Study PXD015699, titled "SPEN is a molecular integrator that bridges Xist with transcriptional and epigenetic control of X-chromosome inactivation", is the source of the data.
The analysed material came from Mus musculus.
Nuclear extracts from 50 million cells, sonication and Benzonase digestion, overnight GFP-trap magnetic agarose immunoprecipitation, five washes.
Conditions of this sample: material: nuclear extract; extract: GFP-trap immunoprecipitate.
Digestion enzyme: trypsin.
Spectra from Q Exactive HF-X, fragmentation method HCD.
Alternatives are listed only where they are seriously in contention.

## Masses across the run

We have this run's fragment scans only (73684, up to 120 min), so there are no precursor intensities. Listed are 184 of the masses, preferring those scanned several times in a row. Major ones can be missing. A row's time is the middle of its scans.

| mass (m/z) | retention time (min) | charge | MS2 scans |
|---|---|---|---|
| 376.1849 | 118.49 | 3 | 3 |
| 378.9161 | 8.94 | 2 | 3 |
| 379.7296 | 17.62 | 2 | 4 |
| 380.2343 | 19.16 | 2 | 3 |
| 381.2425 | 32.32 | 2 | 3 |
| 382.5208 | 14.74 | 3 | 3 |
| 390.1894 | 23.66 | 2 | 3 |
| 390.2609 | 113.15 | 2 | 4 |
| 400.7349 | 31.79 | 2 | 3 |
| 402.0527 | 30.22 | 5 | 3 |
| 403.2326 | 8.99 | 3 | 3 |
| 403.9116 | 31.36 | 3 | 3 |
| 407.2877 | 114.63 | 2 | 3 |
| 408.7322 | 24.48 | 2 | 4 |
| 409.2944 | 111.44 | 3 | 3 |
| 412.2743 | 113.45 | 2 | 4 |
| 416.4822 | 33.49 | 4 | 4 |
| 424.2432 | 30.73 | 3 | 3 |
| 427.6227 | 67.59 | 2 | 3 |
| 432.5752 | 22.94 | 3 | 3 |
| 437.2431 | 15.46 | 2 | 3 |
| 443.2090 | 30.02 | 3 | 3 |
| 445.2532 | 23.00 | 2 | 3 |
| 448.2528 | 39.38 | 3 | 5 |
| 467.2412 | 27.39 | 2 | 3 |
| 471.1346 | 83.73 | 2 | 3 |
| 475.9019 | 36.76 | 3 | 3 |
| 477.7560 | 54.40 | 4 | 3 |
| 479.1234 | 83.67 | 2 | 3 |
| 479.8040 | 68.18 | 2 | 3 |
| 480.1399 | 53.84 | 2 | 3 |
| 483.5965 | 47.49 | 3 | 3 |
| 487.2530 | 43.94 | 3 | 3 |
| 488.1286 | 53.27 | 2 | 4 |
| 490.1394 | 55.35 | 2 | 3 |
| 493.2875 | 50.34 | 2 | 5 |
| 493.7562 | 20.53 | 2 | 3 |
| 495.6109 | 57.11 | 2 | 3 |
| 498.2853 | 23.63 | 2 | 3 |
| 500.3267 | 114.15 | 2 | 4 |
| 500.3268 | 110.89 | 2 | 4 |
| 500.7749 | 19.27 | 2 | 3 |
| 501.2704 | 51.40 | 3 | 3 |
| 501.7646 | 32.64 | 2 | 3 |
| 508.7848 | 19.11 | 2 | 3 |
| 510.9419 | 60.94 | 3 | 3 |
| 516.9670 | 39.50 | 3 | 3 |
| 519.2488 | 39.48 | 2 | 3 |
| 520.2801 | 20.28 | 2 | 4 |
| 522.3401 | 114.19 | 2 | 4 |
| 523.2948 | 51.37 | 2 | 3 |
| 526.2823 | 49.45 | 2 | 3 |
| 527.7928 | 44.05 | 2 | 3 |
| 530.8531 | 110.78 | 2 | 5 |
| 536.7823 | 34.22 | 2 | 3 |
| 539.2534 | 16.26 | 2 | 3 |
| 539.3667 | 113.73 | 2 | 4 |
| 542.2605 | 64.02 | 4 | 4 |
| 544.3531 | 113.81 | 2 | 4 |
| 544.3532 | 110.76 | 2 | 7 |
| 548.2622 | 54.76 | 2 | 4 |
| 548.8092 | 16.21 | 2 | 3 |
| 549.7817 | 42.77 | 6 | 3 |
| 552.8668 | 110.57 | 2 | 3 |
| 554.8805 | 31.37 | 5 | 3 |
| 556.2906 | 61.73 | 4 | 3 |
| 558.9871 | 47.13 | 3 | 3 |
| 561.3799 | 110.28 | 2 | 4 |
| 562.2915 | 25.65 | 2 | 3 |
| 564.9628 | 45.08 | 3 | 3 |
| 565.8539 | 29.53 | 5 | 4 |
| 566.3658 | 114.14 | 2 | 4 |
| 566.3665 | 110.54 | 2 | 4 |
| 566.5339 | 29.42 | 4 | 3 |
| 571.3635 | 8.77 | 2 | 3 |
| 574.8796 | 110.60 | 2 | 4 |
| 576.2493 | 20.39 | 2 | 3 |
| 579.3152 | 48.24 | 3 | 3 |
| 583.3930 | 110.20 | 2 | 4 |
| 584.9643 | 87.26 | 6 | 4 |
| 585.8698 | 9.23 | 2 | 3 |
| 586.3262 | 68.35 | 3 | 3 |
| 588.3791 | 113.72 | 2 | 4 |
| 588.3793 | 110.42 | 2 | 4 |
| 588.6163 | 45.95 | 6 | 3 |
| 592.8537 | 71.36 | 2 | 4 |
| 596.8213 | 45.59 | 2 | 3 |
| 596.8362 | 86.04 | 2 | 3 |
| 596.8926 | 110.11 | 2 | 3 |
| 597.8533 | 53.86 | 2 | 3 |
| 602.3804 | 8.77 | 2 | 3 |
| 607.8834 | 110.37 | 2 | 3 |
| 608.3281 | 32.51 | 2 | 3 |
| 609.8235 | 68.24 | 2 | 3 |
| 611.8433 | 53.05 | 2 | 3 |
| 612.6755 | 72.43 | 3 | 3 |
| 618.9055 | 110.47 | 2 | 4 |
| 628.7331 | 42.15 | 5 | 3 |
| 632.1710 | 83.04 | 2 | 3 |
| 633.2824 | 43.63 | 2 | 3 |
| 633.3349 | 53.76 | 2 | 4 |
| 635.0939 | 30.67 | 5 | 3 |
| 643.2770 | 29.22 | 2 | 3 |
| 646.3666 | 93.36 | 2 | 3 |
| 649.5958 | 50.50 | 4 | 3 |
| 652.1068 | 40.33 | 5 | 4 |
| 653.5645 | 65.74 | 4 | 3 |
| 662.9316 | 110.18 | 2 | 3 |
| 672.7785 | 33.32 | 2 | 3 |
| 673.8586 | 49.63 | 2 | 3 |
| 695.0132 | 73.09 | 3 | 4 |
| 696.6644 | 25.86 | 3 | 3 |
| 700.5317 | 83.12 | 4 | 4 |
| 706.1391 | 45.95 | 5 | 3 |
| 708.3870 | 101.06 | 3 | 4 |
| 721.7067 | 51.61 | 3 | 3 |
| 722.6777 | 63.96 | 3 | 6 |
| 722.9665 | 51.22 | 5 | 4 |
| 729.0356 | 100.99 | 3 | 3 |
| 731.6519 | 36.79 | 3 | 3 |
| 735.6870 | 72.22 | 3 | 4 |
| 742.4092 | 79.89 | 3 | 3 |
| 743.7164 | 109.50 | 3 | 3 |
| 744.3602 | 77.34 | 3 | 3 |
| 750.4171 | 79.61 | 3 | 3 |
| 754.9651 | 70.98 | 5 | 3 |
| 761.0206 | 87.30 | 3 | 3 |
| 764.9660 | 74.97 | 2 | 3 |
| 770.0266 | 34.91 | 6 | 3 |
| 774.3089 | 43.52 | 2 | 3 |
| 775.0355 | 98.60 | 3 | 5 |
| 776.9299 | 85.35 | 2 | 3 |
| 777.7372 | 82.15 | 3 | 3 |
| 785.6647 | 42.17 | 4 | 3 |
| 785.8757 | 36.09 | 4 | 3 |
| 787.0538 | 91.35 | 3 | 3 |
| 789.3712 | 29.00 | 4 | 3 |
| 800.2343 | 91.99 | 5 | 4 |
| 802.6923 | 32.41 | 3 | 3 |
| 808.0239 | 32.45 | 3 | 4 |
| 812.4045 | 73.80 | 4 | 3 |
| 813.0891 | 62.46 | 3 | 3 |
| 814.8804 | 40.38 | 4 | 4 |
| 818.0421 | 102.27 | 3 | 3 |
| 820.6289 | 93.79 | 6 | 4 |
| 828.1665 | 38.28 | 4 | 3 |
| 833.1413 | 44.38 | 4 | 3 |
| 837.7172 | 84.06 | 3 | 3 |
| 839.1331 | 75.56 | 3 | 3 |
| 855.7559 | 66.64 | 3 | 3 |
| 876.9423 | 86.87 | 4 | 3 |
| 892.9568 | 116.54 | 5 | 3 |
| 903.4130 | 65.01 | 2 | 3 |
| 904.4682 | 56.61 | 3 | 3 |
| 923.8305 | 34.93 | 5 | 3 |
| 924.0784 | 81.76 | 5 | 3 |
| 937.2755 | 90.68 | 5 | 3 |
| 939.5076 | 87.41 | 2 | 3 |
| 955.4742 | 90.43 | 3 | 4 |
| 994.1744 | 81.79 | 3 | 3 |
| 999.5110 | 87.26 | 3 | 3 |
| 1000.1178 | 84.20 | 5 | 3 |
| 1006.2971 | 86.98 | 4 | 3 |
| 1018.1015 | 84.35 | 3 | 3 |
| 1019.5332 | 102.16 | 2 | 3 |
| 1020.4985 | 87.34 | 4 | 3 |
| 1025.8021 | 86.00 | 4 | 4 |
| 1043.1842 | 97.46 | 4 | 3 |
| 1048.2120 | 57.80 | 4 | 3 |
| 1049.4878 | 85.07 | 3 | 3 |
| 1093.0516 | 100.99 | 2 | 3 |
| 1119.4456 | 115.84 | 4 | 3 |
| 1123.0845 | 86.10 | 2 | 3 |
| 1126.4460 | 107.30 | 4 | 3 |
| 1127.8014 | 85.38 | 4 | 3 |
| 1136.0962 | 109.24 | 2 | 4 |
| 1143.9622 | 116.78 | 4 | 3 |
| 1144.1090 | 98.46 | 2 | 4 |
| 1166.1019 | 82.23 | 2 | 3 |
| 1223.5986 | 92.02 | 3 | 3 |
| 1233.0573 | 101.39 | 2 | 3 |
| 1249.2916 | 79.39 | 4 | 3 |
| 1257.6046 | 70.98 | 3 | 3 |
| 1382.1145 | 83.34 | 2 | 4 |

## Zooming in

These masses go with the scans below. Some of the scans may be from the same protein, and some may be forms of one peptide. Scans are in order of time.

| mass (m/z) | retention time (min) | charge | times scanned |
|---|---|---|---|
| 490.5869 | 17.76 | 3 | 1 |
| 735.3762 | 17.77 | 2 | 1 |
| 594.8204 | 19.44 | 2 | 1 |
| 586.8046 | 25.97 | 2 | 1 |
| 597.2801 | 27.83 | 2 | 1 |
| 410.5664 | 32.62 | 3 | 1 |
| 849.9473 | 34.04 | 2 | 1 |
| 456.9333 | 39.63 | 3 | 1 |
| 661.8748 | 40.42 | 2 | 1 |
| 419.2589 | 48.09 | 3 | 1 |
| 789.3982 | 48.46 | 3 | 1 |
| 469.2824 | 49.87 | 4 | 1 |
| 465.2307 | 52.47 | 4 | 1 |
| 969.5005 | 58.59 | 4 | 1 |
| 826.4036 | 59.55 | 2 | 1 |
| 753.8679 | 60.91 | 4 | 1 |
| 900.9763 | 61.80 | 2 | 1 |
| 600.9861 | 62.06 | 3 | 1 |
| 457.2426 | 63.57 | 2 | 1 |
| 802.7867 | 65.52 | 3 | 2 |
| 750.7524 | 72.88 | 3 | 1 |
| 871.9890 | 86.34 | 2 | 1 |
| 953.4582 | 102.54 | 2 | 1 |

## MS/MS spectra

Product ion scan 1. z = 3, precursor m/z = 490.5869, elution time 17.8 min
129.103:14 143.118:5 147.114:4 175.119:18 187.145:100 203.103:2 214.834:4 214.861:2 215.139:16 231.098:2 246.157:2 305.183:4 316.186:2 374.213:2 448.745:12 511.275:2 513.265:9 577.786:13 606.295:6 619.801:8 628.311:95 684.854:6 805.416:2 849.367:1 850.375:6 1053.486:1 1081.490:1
Proposed peptides:
* TLTEETRQHQAR: near certain, 99%
Fragment ions:
mz,ion
175.119,y1
246.157,y2
374.213,y3
511.275,y4
448.745,y7++
513.265,y8++
577.786,y9++
628.311,y10++
684.854,y11++
215.139,b2
316.186,b3
619.801,y10-NH3++
187.145,a2
203.103,TE-CO internal
231.098,TE internal

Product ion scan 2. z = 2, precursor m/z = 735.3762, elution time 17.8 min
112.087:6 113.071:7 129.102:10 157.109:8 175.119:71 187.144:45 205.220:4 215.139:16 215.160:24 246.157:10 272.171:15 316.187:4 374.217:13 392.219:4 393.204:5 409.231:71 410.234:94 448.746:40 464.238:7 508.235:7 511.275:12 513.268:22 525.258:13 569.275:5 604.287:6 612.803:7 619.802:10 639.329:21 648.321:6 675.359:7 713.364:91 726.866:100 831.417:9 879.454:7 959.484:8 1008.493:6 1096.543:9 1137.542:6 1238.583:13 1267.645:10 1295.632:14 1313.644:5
The same neutral mass as scan 1, in a different charge state and at about the same time. Shared peaks include that scan's b2, b3, y1, y2, y3, y4, y7++ and y8++.
Proposed peptides:
* TLTEETRQHQAR: near certain, 99%
Fragment ions:
mz,ion
175.119,y1
246.157,y2
374.217,y3
511.275,y4
639.329,y5
448.746,y7++
513.268,y8++
215.139,b2
316.187,b3
831.417,b7
959.484,b8
1096.543,b9
612.803,b10++
1295.632,b11
648.321,b11++
157.109,y1-H2O
879.454,y7-NH3
1008.493,y8-NH3
1137.542,y9-NH3
569.275,y9-NH3++
1238.583,y10-NH3
619.802,y10-NH3++
604.287,b10-NH3++
187.144,a2
1267.645,a11
726.866,prec-NH3++
112.087,immonium R-NH3

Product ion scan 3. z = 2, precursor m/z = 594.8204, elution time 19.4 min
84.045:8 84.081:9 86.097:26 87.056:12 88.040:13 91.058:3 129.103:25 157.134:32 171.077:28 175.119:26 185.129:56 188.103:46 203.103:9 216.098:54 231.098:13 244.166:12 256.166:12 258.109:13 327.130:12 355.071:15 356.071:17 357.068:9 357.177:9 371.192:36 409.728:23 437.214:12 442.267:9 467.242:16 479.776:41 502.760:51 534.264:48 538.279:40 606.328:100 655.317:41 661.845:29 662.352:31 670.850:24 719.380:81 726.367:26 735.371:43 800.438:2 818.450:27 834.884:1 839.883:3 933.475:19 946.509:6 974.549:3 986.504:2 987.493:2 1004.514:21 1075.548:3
Proposed peptides:
* LAADVGKGSSQR: near certain, 99%
Fragment ions:
mz,ion
175.119,y1
534.264,y5
662.352,y6
719.380,y7
818.450,y8
409.728,y8++
933.475,y9
467.242,y9++
1004.514,y10
502.760,y10++
1075.548,y11
538.279,y11++
185.129,b2
256.166,b3
371.192,b4
800.438,y8-H2O
986.504,y10-H2O
987.493,y10-NH3
157.134,a2
188.103,SQ-CO internal
216.098,SQ internal
258.109,AAD internal
357.177,AADV internal
84.045,immonium Q-NH3
84.081,immonium K-NH3
86.097,immonium L/I
88.040,immonium D

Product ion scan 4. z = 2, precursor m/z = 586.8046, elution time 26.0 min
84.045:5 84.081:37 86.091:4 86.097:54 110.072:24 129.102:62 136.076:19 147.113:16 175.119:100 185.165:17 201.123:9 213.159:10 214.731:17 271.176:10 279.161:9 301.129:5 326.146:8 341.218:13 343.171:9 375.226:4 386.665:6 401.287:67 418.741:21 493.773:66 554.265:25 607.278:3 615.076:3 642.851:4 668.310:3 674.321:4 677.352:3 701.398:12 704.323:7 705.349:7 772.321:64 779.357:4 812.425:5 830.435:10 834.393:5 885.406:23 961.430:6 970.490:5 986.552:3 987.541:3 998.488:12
Proposed peptides:
* ADRENADIIR: near certain, 99%
Fragment ions:
mz,ion
175.119,y1
401.287,y3
701.398,y6
830.435,y7
493.773,y8++
343.171,b3
772.321,b7
386.665,b7++
885.406,b8
998.488,b9
271.176,y2-NH3
812.425,y7-H2O
326.146,b3-NH3
970.490,a9
84.045,immonium E-H2O
86.097,immonium L/I

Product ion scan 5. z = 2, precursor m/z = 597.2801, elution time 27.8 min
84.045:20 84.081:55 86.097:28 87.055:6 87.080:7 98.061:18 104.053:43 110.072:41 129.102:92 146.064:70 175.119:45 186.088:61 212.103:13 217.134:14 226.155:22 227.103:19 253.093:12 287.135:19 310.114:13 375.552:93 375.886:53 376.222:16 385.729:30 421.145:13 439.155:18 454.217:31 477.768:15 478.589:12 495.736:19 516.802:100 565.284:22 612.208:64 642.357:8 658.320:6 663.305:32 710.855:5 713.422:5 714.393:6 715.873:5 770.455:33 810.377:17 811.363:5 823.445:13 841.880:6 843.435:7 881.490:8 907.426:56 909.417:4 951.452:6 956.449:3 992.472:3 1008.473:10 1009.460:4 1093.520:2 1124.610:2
Proposed peptides:
* GQTPFTGSQDR: near certain, 99%
Fragment ions:
mz,ion
175.119,y1
663.305,y6
810.377,y7
907.426,y8
454.217,y8++
1008.473,y9
186.088,b2
287.135,b3
495.736,y9-H2O++
84.045,immonium Q-NH3

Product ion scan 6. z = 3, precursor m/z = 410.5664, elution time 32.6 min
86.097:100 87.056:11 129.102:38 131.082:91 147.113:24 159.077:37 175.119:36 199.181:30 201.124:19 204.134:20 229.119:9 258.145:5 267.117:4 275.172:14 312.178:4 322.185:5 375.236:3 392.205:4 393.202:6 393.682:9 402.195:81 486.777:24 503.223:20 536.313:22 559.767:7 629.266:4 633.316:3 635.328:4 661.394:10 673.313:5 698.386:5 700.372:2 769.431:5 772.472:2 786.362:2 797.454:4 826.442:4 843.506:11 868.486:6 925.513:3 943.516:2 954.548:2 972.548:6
Proposed peptides:
* SAVEAERLVAGK: near certain, 99%
Fragment ions:
mz,ion
147.113,y1
204.134,y2
275.172,y3
772.472,y7
843.506,y8
972.548,y9
486.777,y9++
536.313,y10++
159.077,b2
258.145,b3
129.102,y1-H2O
131.082,a2
201.124,VE-CO internal
229.119,VE internal
86.097,immonium L/I

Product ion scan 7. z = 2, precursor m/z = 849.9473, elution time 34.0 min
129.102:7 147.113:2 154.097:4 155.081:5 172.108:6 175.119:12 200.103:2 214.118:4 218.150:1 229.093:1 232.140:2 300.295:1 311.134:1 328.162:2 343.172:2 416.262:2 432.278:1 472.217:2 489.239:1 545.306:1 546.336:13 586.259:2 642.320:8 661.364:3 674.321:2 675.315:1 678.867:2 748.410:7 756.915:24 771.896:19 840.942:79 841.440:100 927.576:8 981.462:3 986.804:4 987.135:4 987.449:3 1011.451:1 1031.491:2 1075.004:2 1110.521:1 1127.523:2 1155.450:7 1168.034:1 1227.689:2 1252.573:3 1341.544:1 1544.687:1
Against scan 4, the neutral mass is about 526.29 Da heavier. The peaks in common include that scan's b3 and y1. Shifted by that mass, divided by the ion's charge: that scan's y3 to 927.576 (y7 here), y6 to 1227.689 (y10 here), y8++ to 756.915 (y12++ here).
Proposed peptides:
* ADRENADIIREQIR: near certain, 99%
Fragment ions:
mz,ion
175.119,y1
416.262,y3
545.306,y4
927.576,y7
1227.689,y10
678.867,y11++
756.915,y12++
343.172,b3
472.217,b4
586.259,b5
642.320,b11++
748.410,y12-NH3++
981.462,b9-NH3
840.942,prec-H2O++
841.440,prec-NH3++

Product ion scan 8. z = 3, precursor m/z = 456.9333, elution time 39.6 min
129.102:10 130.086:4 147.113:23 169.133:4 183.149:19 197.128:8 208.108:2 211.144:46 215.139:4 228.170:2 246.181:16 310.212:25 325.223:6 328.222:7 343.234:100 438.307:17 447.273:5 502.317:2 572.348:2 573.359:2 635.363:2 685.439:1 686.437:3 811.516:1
Proposed peptides:
* VSEELQARVPLK: very likely, 90%
Fragment ions:
mz,ion
147.113,y1
811.516,y7
635.363,y11++
129.102,y1-H2O
130.086,y1-NH3
438.307,y4-H2O

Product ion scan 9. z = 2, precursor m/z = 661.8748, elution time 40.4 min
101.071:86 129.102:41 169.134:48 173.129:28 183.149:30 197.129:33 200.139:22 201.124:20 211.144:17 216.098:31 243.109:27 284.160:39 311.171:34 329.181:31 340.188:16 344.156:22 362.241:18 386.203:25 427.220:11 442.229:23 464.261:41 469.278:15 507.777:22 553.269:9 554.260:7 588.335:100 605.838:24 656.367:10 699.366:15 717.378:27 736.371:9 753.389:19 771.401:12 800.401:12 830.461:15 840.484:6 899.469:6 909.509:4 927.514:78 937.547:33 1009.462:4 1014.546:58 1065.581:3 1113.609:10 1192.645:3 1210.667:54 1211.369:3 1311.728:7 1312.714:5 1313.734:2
Proposed peptides: no peptide assigned

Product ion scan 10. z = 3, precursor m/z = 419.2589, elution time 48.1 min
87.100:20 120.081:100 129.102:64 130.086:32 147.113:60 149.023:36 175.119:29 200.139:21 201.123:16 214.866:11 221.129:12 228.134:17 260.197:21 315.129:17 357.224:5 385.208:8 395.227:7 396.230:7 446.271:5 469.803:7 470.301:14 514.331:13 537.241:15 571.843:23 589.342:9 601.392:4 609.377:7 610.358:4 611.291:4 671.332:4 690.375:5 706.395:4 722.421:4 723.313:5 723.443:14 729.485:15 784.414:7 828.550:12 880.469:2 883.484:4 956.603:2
Proposed peptides:
* LDAQVKELVLK: near certain, 99%
Fragment ions:
mz,ion
147.113,y1
260.197,y2
601.392,y5
729.485,y6
828.550,y7
956.603,y8
514.331,y9++
571.843,y10++
784.414,b7
129.102,y1-H2O
130.086,y1-NH3
469.803,y8-H2O++
470.301,y8-NH3++
880.469,b8-NH3
201.123,a2
315.129,DAQ internal

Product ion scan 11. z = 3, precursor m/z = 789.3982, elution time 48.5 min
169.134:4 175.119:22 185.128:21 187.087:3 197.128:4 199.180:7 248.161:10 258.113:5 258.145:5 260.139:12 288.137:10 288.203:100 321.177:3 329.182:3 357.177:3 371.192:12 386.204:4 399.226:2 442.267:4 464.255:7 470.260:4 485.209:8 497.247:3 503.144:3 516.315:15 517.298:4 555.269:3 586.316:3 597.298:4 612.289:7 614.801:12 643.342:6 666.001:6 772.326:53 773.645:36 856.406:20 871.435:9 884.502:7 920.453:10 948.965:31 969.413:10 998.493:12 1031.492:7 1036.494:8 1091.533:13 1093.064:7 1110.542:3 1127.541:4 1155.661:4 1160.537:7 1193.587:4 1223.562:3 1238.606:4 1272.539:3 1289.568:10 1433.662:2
Against scan 3, the neutral mass is about 1177.55 Da heavier. Recurring here: scan 3's b2 and b4. Moved by the same mass, divided by the ion's charge: scan 3's y8++ to 998.493 (y19++ here), y10++ to 1091.533 (y21++ here).
Proposed peptides:
* LAADVGKGSSQREFNGLGDCLTK: very likely, 90%
Fragment ions:
mz,ion
248.161,y2
464.255,y4
920.453,y9
856.406,y16++
948.965,y18++
998.493,y19++
1091.533,y21++
185.128,b2
371.192,b4
470.260,b5
1110.542,b22++
442.267,a5
357.177,AADV internal

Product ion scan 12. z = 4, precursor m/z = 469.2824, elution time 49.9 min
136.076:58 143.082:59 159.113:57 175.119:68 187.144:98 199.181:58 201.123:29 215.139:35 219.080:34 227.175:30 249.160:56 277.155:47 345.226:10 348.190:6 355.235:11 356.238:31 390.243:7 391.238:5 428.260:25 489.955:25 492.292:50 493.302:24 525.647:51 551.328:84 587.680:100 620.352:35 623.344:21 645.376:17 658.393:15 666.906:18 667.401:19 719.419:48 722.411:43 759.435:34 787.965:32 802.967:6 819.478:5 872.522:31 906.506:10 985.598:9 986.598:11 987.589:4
Proposed peptides:
* ISVLEALRHPIQVSRR: very likely, 90%
Fragment ions:
mz,ion
175.119,y1
645.376,y5
428.260,y7++
666.906,y11++
787.965,y13++
525.647,y13+++
587.680,y15+++
201.123,b2
658.393,y11-NH3++
Likely interfering peptide: SMVQFIGR (2+, m/z 469.25): b2 219.080, y3 345.226, y4 492.292, y5 620.352, y6 719.419

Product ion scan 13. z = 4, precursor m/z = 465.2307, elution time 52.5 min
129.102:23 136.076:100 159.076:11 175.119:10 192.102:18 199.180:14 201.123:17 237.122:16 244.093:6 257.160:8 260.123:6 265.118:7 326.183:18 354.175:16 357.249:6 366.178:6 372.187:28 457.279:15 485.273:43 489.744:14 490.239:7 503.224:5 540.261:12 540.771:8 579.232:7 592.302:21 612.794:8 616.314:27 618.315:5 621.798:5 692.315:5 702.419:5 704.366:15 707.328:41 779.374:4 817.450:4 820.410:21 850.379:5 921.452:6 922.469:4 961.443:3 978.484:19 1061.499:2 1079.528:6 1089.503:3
Proposed peptides:
* KGADIMYTGTLDCWRK: near certain, 99%
Fragment ions:
mz,ion
592.302,y4
707.328,y5
820.410,y6
921.452,y7
978.484,y8
489.744,y8++
1079.528,y9
540.261,y9++
621.798,y10++
257.160,b3
372.187,b4
485.273,b5
616.314,b6
779.374,b7
129.102,y1-H2O
961.443,y8-NH3
612.794,y10-H2O++
457.279,a5
159.076,TG internal
237.122,YT-CO internal
244.093,GAD internal
260.123,TGT internal
265.118,YT internal
136.076,immonium Y

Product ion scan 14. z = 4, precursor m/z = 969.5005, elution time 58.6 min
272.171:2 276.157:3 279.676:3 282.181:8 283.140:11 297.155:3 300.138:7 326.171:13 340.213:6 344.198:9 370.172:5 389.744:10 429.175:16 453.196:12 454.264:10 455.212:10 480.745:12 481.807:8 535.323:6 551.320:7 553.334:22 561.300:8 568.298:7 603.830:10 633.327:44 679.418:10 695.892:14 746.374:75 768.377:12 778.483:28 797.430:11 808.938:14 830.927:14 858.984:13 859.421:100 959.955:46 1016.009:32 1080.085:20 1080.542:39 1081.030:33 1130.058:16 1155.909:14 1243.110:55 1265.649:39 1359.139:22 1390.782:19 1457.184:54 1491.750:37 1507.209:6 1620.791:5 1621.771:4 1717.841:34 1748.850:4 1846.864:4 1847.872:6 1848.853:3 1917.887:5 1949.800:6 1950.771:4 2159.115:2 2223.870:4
Proposed peptides:
* ALPKPVEKVPVCEPEVELAEPEPEPELEHVREEK: near certain, 99%
Fragment ions:
mz,ion
276.157,y2
561.300,y4
797.430,y6
1265.649,y10
633.327,y10++
1491.750,y12
746.374,y12++
1620.791,y13
1717.841,y14
859.421,y14++
1846.864,y15
1917.887,y16
1016.009,y17++
1080.542,y18++
1130.058,y19++
1243.110,y21++
1359.139,y23++
1457.184,y25++
1155.909,y30+++
282.181,b3
481.807,b9++
1390.782,b13
695.892,b13++
808.938,b15++
300.138,PVC internal
326.171,PVE internal
453.196,EPEP internal
454.264,KPVE internal
455.212,EPEV internal
551.320,PKPVE internal
553.334,PVEKV internal
568.298,PEVEL internal
679.418,PKPVEK internal
1847.872,y15 M+1

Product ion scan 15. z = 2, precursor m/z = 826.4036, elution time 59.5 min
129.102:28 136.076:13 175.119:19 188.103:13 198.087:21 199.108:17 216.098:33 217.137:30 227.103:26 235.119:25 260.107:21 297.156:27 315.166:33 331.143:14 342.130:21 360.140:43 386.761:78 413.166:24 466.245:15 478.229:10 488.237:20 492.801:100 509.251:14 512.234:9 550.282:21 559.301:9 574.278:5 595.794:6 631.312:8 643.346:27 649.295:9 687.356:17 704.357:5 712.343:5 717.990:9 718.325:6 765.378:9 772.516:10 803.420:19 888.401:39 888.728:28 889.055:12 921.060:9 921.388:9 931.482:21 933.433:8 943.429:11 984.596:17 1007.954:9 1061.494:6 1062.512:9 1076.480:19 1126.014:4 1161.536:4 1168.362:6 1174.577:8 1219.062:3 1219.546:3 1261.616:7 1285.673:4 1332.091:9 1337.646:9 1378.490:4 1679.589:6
Proposed peptides: unidentified

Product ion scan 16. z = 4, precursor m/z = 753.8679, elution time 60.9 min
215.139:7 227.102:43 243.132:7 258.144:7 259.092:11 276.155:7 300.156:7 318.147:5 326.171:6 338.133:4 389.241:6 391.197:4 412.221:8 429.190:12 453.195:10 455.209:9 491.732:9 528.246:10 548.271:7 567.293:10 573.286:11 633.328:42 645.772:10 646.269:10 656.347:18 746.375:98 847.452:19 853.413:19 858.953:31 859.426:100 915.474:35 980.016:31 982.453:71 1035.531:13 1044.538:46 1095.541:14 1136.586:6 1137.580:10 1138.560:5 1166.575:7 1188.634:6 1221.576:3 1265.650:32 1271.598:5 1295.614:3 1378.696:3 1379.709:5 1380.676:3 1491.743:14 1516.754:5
Compared with scan 14, this peptide measures about 862.53 Da lighter. Recurring here: scan 14's y2, y10, y10++, y12, y12++ and y14++. Shifted by that mass: scan 14's b13 to 528.246 (b5 here).
Proposed peptides:
* VPVCEPEVELAEPEPEPELEHVREEK: very likely, 90%
Fragment ions:
mz,ion
276.155,y2
1265.650,y10
633.328,y10++
1491.743,y12
746.375,y12++
859.426,y14++
573.286,y14+++
528.246,b5
853.413,b8
982.453,b9
1095.541,b10
1166.575,b11
1295.614,b12
258.144,y2-H2O
215.139,EL-CO internal
227.102,EP internal
243.132,EL internal
259.092,EE internal
326.171,PEV internal
453.195,EPEP internal

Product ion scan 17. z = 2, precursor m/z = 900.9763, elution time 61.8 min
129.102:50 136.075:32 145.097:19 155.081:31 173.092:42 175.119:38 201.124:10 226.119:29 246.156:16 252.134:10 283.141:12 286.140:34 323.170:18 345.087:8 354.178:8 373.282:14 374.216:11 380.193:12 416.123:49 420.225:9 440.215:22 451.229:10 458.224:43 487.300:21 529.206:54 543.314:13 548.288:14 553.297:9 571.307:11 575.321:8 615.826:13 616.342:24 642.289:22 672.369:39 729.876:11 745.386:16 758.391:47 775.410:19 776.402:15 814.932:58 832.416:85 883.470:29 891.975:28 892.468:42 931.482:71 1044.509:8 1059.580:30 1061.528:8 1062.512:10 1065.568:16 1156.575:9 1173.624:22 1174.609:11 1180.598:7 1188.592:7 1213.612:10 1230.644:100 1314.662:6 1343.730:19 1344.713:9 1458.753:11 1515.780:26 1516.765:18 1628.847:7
Proposed peptides:
* TALGDIGNKVSEELQAR: near certain, 99%
Fragment ions:
mz,ion
175.119,y1
246.156,y2
374.216,y3
487.300,y4
616.342,y5
745.386,y6
832.416,y7
931.482,y8
1059.580,y9
1173.624,y10
1230.644,y11
615.826,y11++
1343.730,y12
672.369,y12++
1458.753,y13
729.876,y13++
1515.780,y14
758.391,y14++
1628.847,y15
814.932,y15++
173.092,b2
458.224,b5
571.307,b6
1314.662,b13
1213.612,y11-NH3
155.081,b2-H2O
440.215,b5-H2O
553.297,b6-H2O
145.097,a2
543.314,a6
891.975,prec-H2O++
892.468,prec-NH3++
286.140,LGD internal

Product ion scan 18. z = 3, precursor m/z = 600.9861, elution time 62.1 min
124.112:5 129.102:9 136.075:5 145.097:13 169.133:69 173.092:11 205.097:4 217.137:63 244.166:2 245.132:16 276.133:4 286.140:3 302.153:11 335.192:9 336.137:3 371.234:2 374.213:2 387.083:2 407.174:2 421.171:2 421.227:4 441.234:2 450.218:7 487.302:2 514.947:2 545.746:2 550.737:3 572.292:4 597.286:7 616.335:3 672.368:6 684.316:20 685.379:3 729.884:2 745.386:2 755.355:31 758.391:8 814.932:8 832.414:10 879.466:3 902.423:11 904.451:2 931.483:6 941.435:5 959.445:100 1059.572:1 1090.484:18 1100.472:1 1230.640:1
The same neutral mass as scan 17, at another charge and at about the same time. Recurring here: that scan's y7, y8, y9, y11, y12++, y13++, y14++ and y15++.
Proposed peptides:
* TALGDIGNKVSEELQAR: very likely, 90%
Fragment ions:
mz,ion
374.213,y3
487.302,y4
616.335,y5
745.386,y6
832.414,y7
931.483,y8
1059.572,y9
1230.640,y11
672.368,y12++
729.884,y13++
758.391,y14++
814.932,y15++
173.092,b2
145.097,a2

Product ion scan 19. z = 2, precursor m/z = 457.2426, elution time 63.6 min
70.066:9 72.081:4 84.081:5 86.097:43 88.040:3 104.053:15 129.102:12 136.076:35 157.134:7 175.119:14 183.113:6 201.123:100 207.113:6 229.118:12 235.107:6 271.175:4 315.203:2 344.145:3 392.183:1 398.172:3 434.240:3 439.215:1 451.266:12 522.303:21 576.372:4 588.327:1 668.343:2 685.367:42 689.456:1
Proposed peptides:
* DIYAYLR: very likely, 95%
Fragment ions:
mz,ion
175.119,y1
451.266,y3
522.303,y4
685.367,y5
229.118,b2
392.183,b3
271.175,y2-NH3
434.240,y3-NH3
668.343,y5-NH3
88.040,a1
201.123,a2
207.113,YA-CO internal
235.107,YA internal
398.172,YAY internal
86.097,immonium L/I
136.076,immonium Y

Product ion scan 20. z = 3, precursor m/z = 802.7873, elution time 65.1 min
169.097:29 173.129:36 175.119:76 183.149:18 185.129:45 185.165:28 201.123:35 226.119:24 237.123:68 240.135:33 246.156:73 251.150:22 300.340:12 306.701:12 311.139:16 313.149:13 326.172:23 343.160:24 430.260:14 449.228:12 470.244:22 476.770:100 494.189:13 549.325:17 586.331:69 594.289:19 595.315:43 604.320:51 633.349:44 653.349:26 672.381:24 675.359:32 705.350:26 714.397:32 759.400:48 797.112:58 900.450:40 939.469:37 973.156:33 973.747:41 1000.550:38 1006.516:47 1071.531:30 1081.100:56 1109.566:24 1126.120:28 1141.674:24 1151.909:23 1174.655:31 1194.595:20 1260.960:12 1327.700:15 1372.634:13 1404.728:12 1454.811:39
Proposed peptides:
* RLVSRPQDALEGVILSPSLEAR: very likely, 90%
Fragment ions:
mz,ion
175.119,y1
246.156,y2
759.400,y7
1454.811,y14
306.701,b5++
476.770,b8++
633.349,b11++
1081.100,b20++
653.349,b12-NH3++
797.112,prec-NH3+++

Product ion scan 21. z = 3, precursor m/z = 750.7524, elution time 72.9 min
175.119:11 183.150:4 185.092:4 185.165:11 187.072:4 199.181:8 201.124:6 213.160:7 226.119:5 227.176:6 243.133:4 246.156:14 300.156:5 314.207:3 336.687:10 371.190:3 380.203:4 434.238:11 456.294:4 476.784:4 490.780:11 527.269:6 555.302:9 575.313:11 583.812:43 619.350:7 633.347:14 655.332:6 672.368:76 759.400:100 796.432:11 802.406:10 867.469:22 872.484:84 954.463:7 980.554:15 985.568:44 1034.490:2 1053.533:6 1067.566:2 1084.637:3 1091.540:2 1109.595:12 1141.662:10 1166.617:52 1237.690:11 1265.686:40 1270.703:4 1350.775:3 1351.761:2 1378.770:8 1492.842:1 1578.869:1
Against scan 20, this peptide measures about 156.10 Da lighter. Recurring here: that scan's y1, y2 and y7. Moved by the same mass, divided by the ion's charge: scan 20's b11++ to 555.302 (b10++ here).
Proposed peptides:
* LVSRPQDALEGVILSPSLEAR: near certain, 99%
Fragment ions:
mz,ion
175.119,y1
246.156,y2
575.313,y5
672.368,y6
336.687,y6++
759.400,y7
380.203,y7++
872.484,y8
985.568,y9
1084.637,y10
1141.662,y11
1270.703,y12
213.160,b2
456.294,b4
796.432,b7
867.469,b8
434.238,b8++
980.554,b9
490.780,b9++
1109.595,b10
555.302,b10++
1166.617,b11
583.812,b11++
1265.686,b12
633.347,b12++
1378.770,b13
185.165,a2
1237.690,a12
1350.775,a13
185.092,SP internal
187.072,DA internal
199.181,IL-CO internal
201.124,LS internal
226.119,PQ internal
227.176,IL internal
243.133,LE internal
300.156,DAL internal
314.207,ILS internal
371.190,ALEG internal

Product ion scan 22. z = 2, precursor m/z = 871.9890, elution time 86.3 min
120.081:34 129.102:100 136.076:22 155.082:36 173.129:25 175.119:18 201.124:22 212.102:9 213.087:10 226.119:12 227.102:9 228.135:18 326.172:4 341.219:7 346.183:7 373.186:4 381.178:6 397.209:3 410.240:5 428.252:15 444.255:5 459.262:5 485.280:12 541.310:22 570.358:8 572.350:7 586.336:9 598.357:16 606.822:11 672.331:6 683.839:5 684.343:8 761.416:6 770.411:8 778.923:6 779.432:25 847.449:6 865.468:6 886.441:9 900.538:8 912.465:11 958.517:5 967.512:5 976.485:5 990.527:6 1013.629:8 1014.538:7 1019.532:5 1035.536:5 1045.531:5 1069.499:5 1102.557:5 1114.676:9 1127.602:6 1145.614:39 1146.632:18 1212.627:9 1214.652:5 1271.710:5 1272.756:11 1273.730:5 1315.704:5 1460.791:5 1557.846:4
Proposed peptides: unknown

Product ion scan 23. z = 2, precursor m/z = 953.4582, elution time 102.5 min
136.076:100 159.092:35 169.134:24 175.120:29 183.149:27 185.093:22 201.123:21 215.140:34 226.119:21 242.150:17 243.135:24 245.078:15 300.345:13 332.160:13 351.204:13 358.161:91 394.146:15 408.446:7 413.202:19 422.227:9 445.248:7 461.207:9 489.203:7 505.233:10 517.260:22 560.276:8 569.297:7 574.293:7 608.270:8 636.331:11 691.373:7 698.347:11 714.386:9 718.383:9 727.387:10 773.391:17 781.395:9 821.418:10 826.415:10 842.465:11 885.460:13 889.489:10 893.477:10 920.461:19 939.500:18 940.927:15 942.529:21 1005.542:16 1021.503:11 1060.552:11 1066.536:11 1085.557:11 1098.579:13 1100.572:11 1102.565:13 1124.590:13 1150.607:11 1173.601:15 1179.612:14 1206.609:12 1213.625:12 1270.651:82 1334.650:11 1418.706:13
Proposed peptides:
* LEDMFPAYLQEAFFGK: near certain, 99%
Fragment ions:
mz,ion
351.204,y3
698.347,y6
826.415,y7
939.500,y8
1102.565,y9
1173.601,y10
1270.651,y11
243.135,b2
358.161,b3
489.203,b4
215.140,a2
461.207,a4
332.160,PAY internal
394.146,DMF internal
445.248,PAYL internal
136.076,immonium Y

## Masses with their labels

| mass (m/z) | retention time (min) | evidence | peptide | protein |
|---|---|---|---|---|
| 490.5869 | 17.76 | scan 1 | TLTEETRQHQAR | Atad3a |
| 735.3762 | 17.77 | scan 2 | TLTEETRQHQAR | Atad3a |
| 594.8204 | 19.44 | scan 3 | LAADVGKGSSQR | Slc25a4 |
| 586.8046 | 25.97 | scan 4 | ADRENADIIR | Atad3a |
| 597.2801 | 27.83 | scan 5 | GQTPFTGSQDR | Kmt2d |
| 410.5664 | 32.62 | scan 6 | SAVEAERLVAGK | Rpn1 |
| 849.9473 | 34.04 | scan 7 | ADRENADIIREQIR | Atad3a |
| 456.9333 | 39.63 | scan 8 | VSEELQARVPLK | Ccnb1 |
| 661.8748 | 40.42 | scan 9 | unlabelled | - |
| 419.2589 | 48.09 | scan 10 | LDAQVKELVLK | Rpn1 |
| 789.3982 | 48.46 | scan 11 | LAADVGKGSSQREFNGLGDCLTK | Slc25a4 |
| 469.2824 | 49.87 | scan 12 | ISVLEALRHPIQVSRR | Atad3a |
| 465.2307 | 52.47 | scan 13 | KGADIMYTGTLDCWRK | Slc25a4 |
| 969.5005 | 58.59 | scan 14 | ALPKPVEKVPVCEPEVELAEPEPEPELEHVREEK | Ccnb1 |
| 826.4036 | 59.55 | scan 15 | unlabelled | - |
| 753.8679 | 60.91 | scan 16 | VPVCEPEVELAEPEPEPELEHVREEK | Ccnb1 |
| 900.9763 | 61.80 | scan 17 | TALGDIGNKVSEELQAR | Ccnb1 |
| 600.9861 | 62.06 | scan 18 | TALGDIGNKVSEELQAR | Ccnb1 |
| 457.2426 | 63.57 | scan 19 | DIYAYLR | Ccnb1 |
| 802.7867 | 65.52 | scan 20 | RLVSRPQDALEGVILSPSLEAR | Atad3a |
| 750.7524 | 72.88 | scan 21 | LVSRPQDALEGVILSPSLEAR | Atad3a |
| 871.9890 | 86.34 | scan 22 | unlabelled | - |
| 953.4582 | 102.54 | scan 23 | LEDMFPAYLQEAFFGK | a variant or close relative of Kmt2d |

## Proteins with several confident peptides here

- Scans 1, 2, 4, 7, 12, 20 and 21: 6 peptides of ATPase family AAA domain-containing protein 3A (Atad3a, Q925I1). These scans cover residues 117-128, 198-211 and 290-326 of its 591 residues.
- Scans 3, 11 and 13: 3 peptides of ADP/ATP translocase 1 (Slc25a4, P48962). These scans cover residues 141-163 and 245-260 of its 298 residues.
- Scans 5 and 23: 2 peptides of Histone-lysine N-methyltransferase 2D (Kmt2d, Q6PDK2) or of its close relatives.
- Scans 6 and 10: 2 peptides of Dolichyl-diphosphooligosaccharide--protein glycosyltransferase subunit 1 (Rpn1, Q91YQ5). These scans cover residues 555-577 of its 608 residues.
- Scans 8, 14, 16, 17, 18 and 19: 5 peptides of G2/mitotic-specific cyclin-B1 (Ccnb1, P24860). These scans cover residues 43-63, 78-111 and 170-176 of its 430 residues.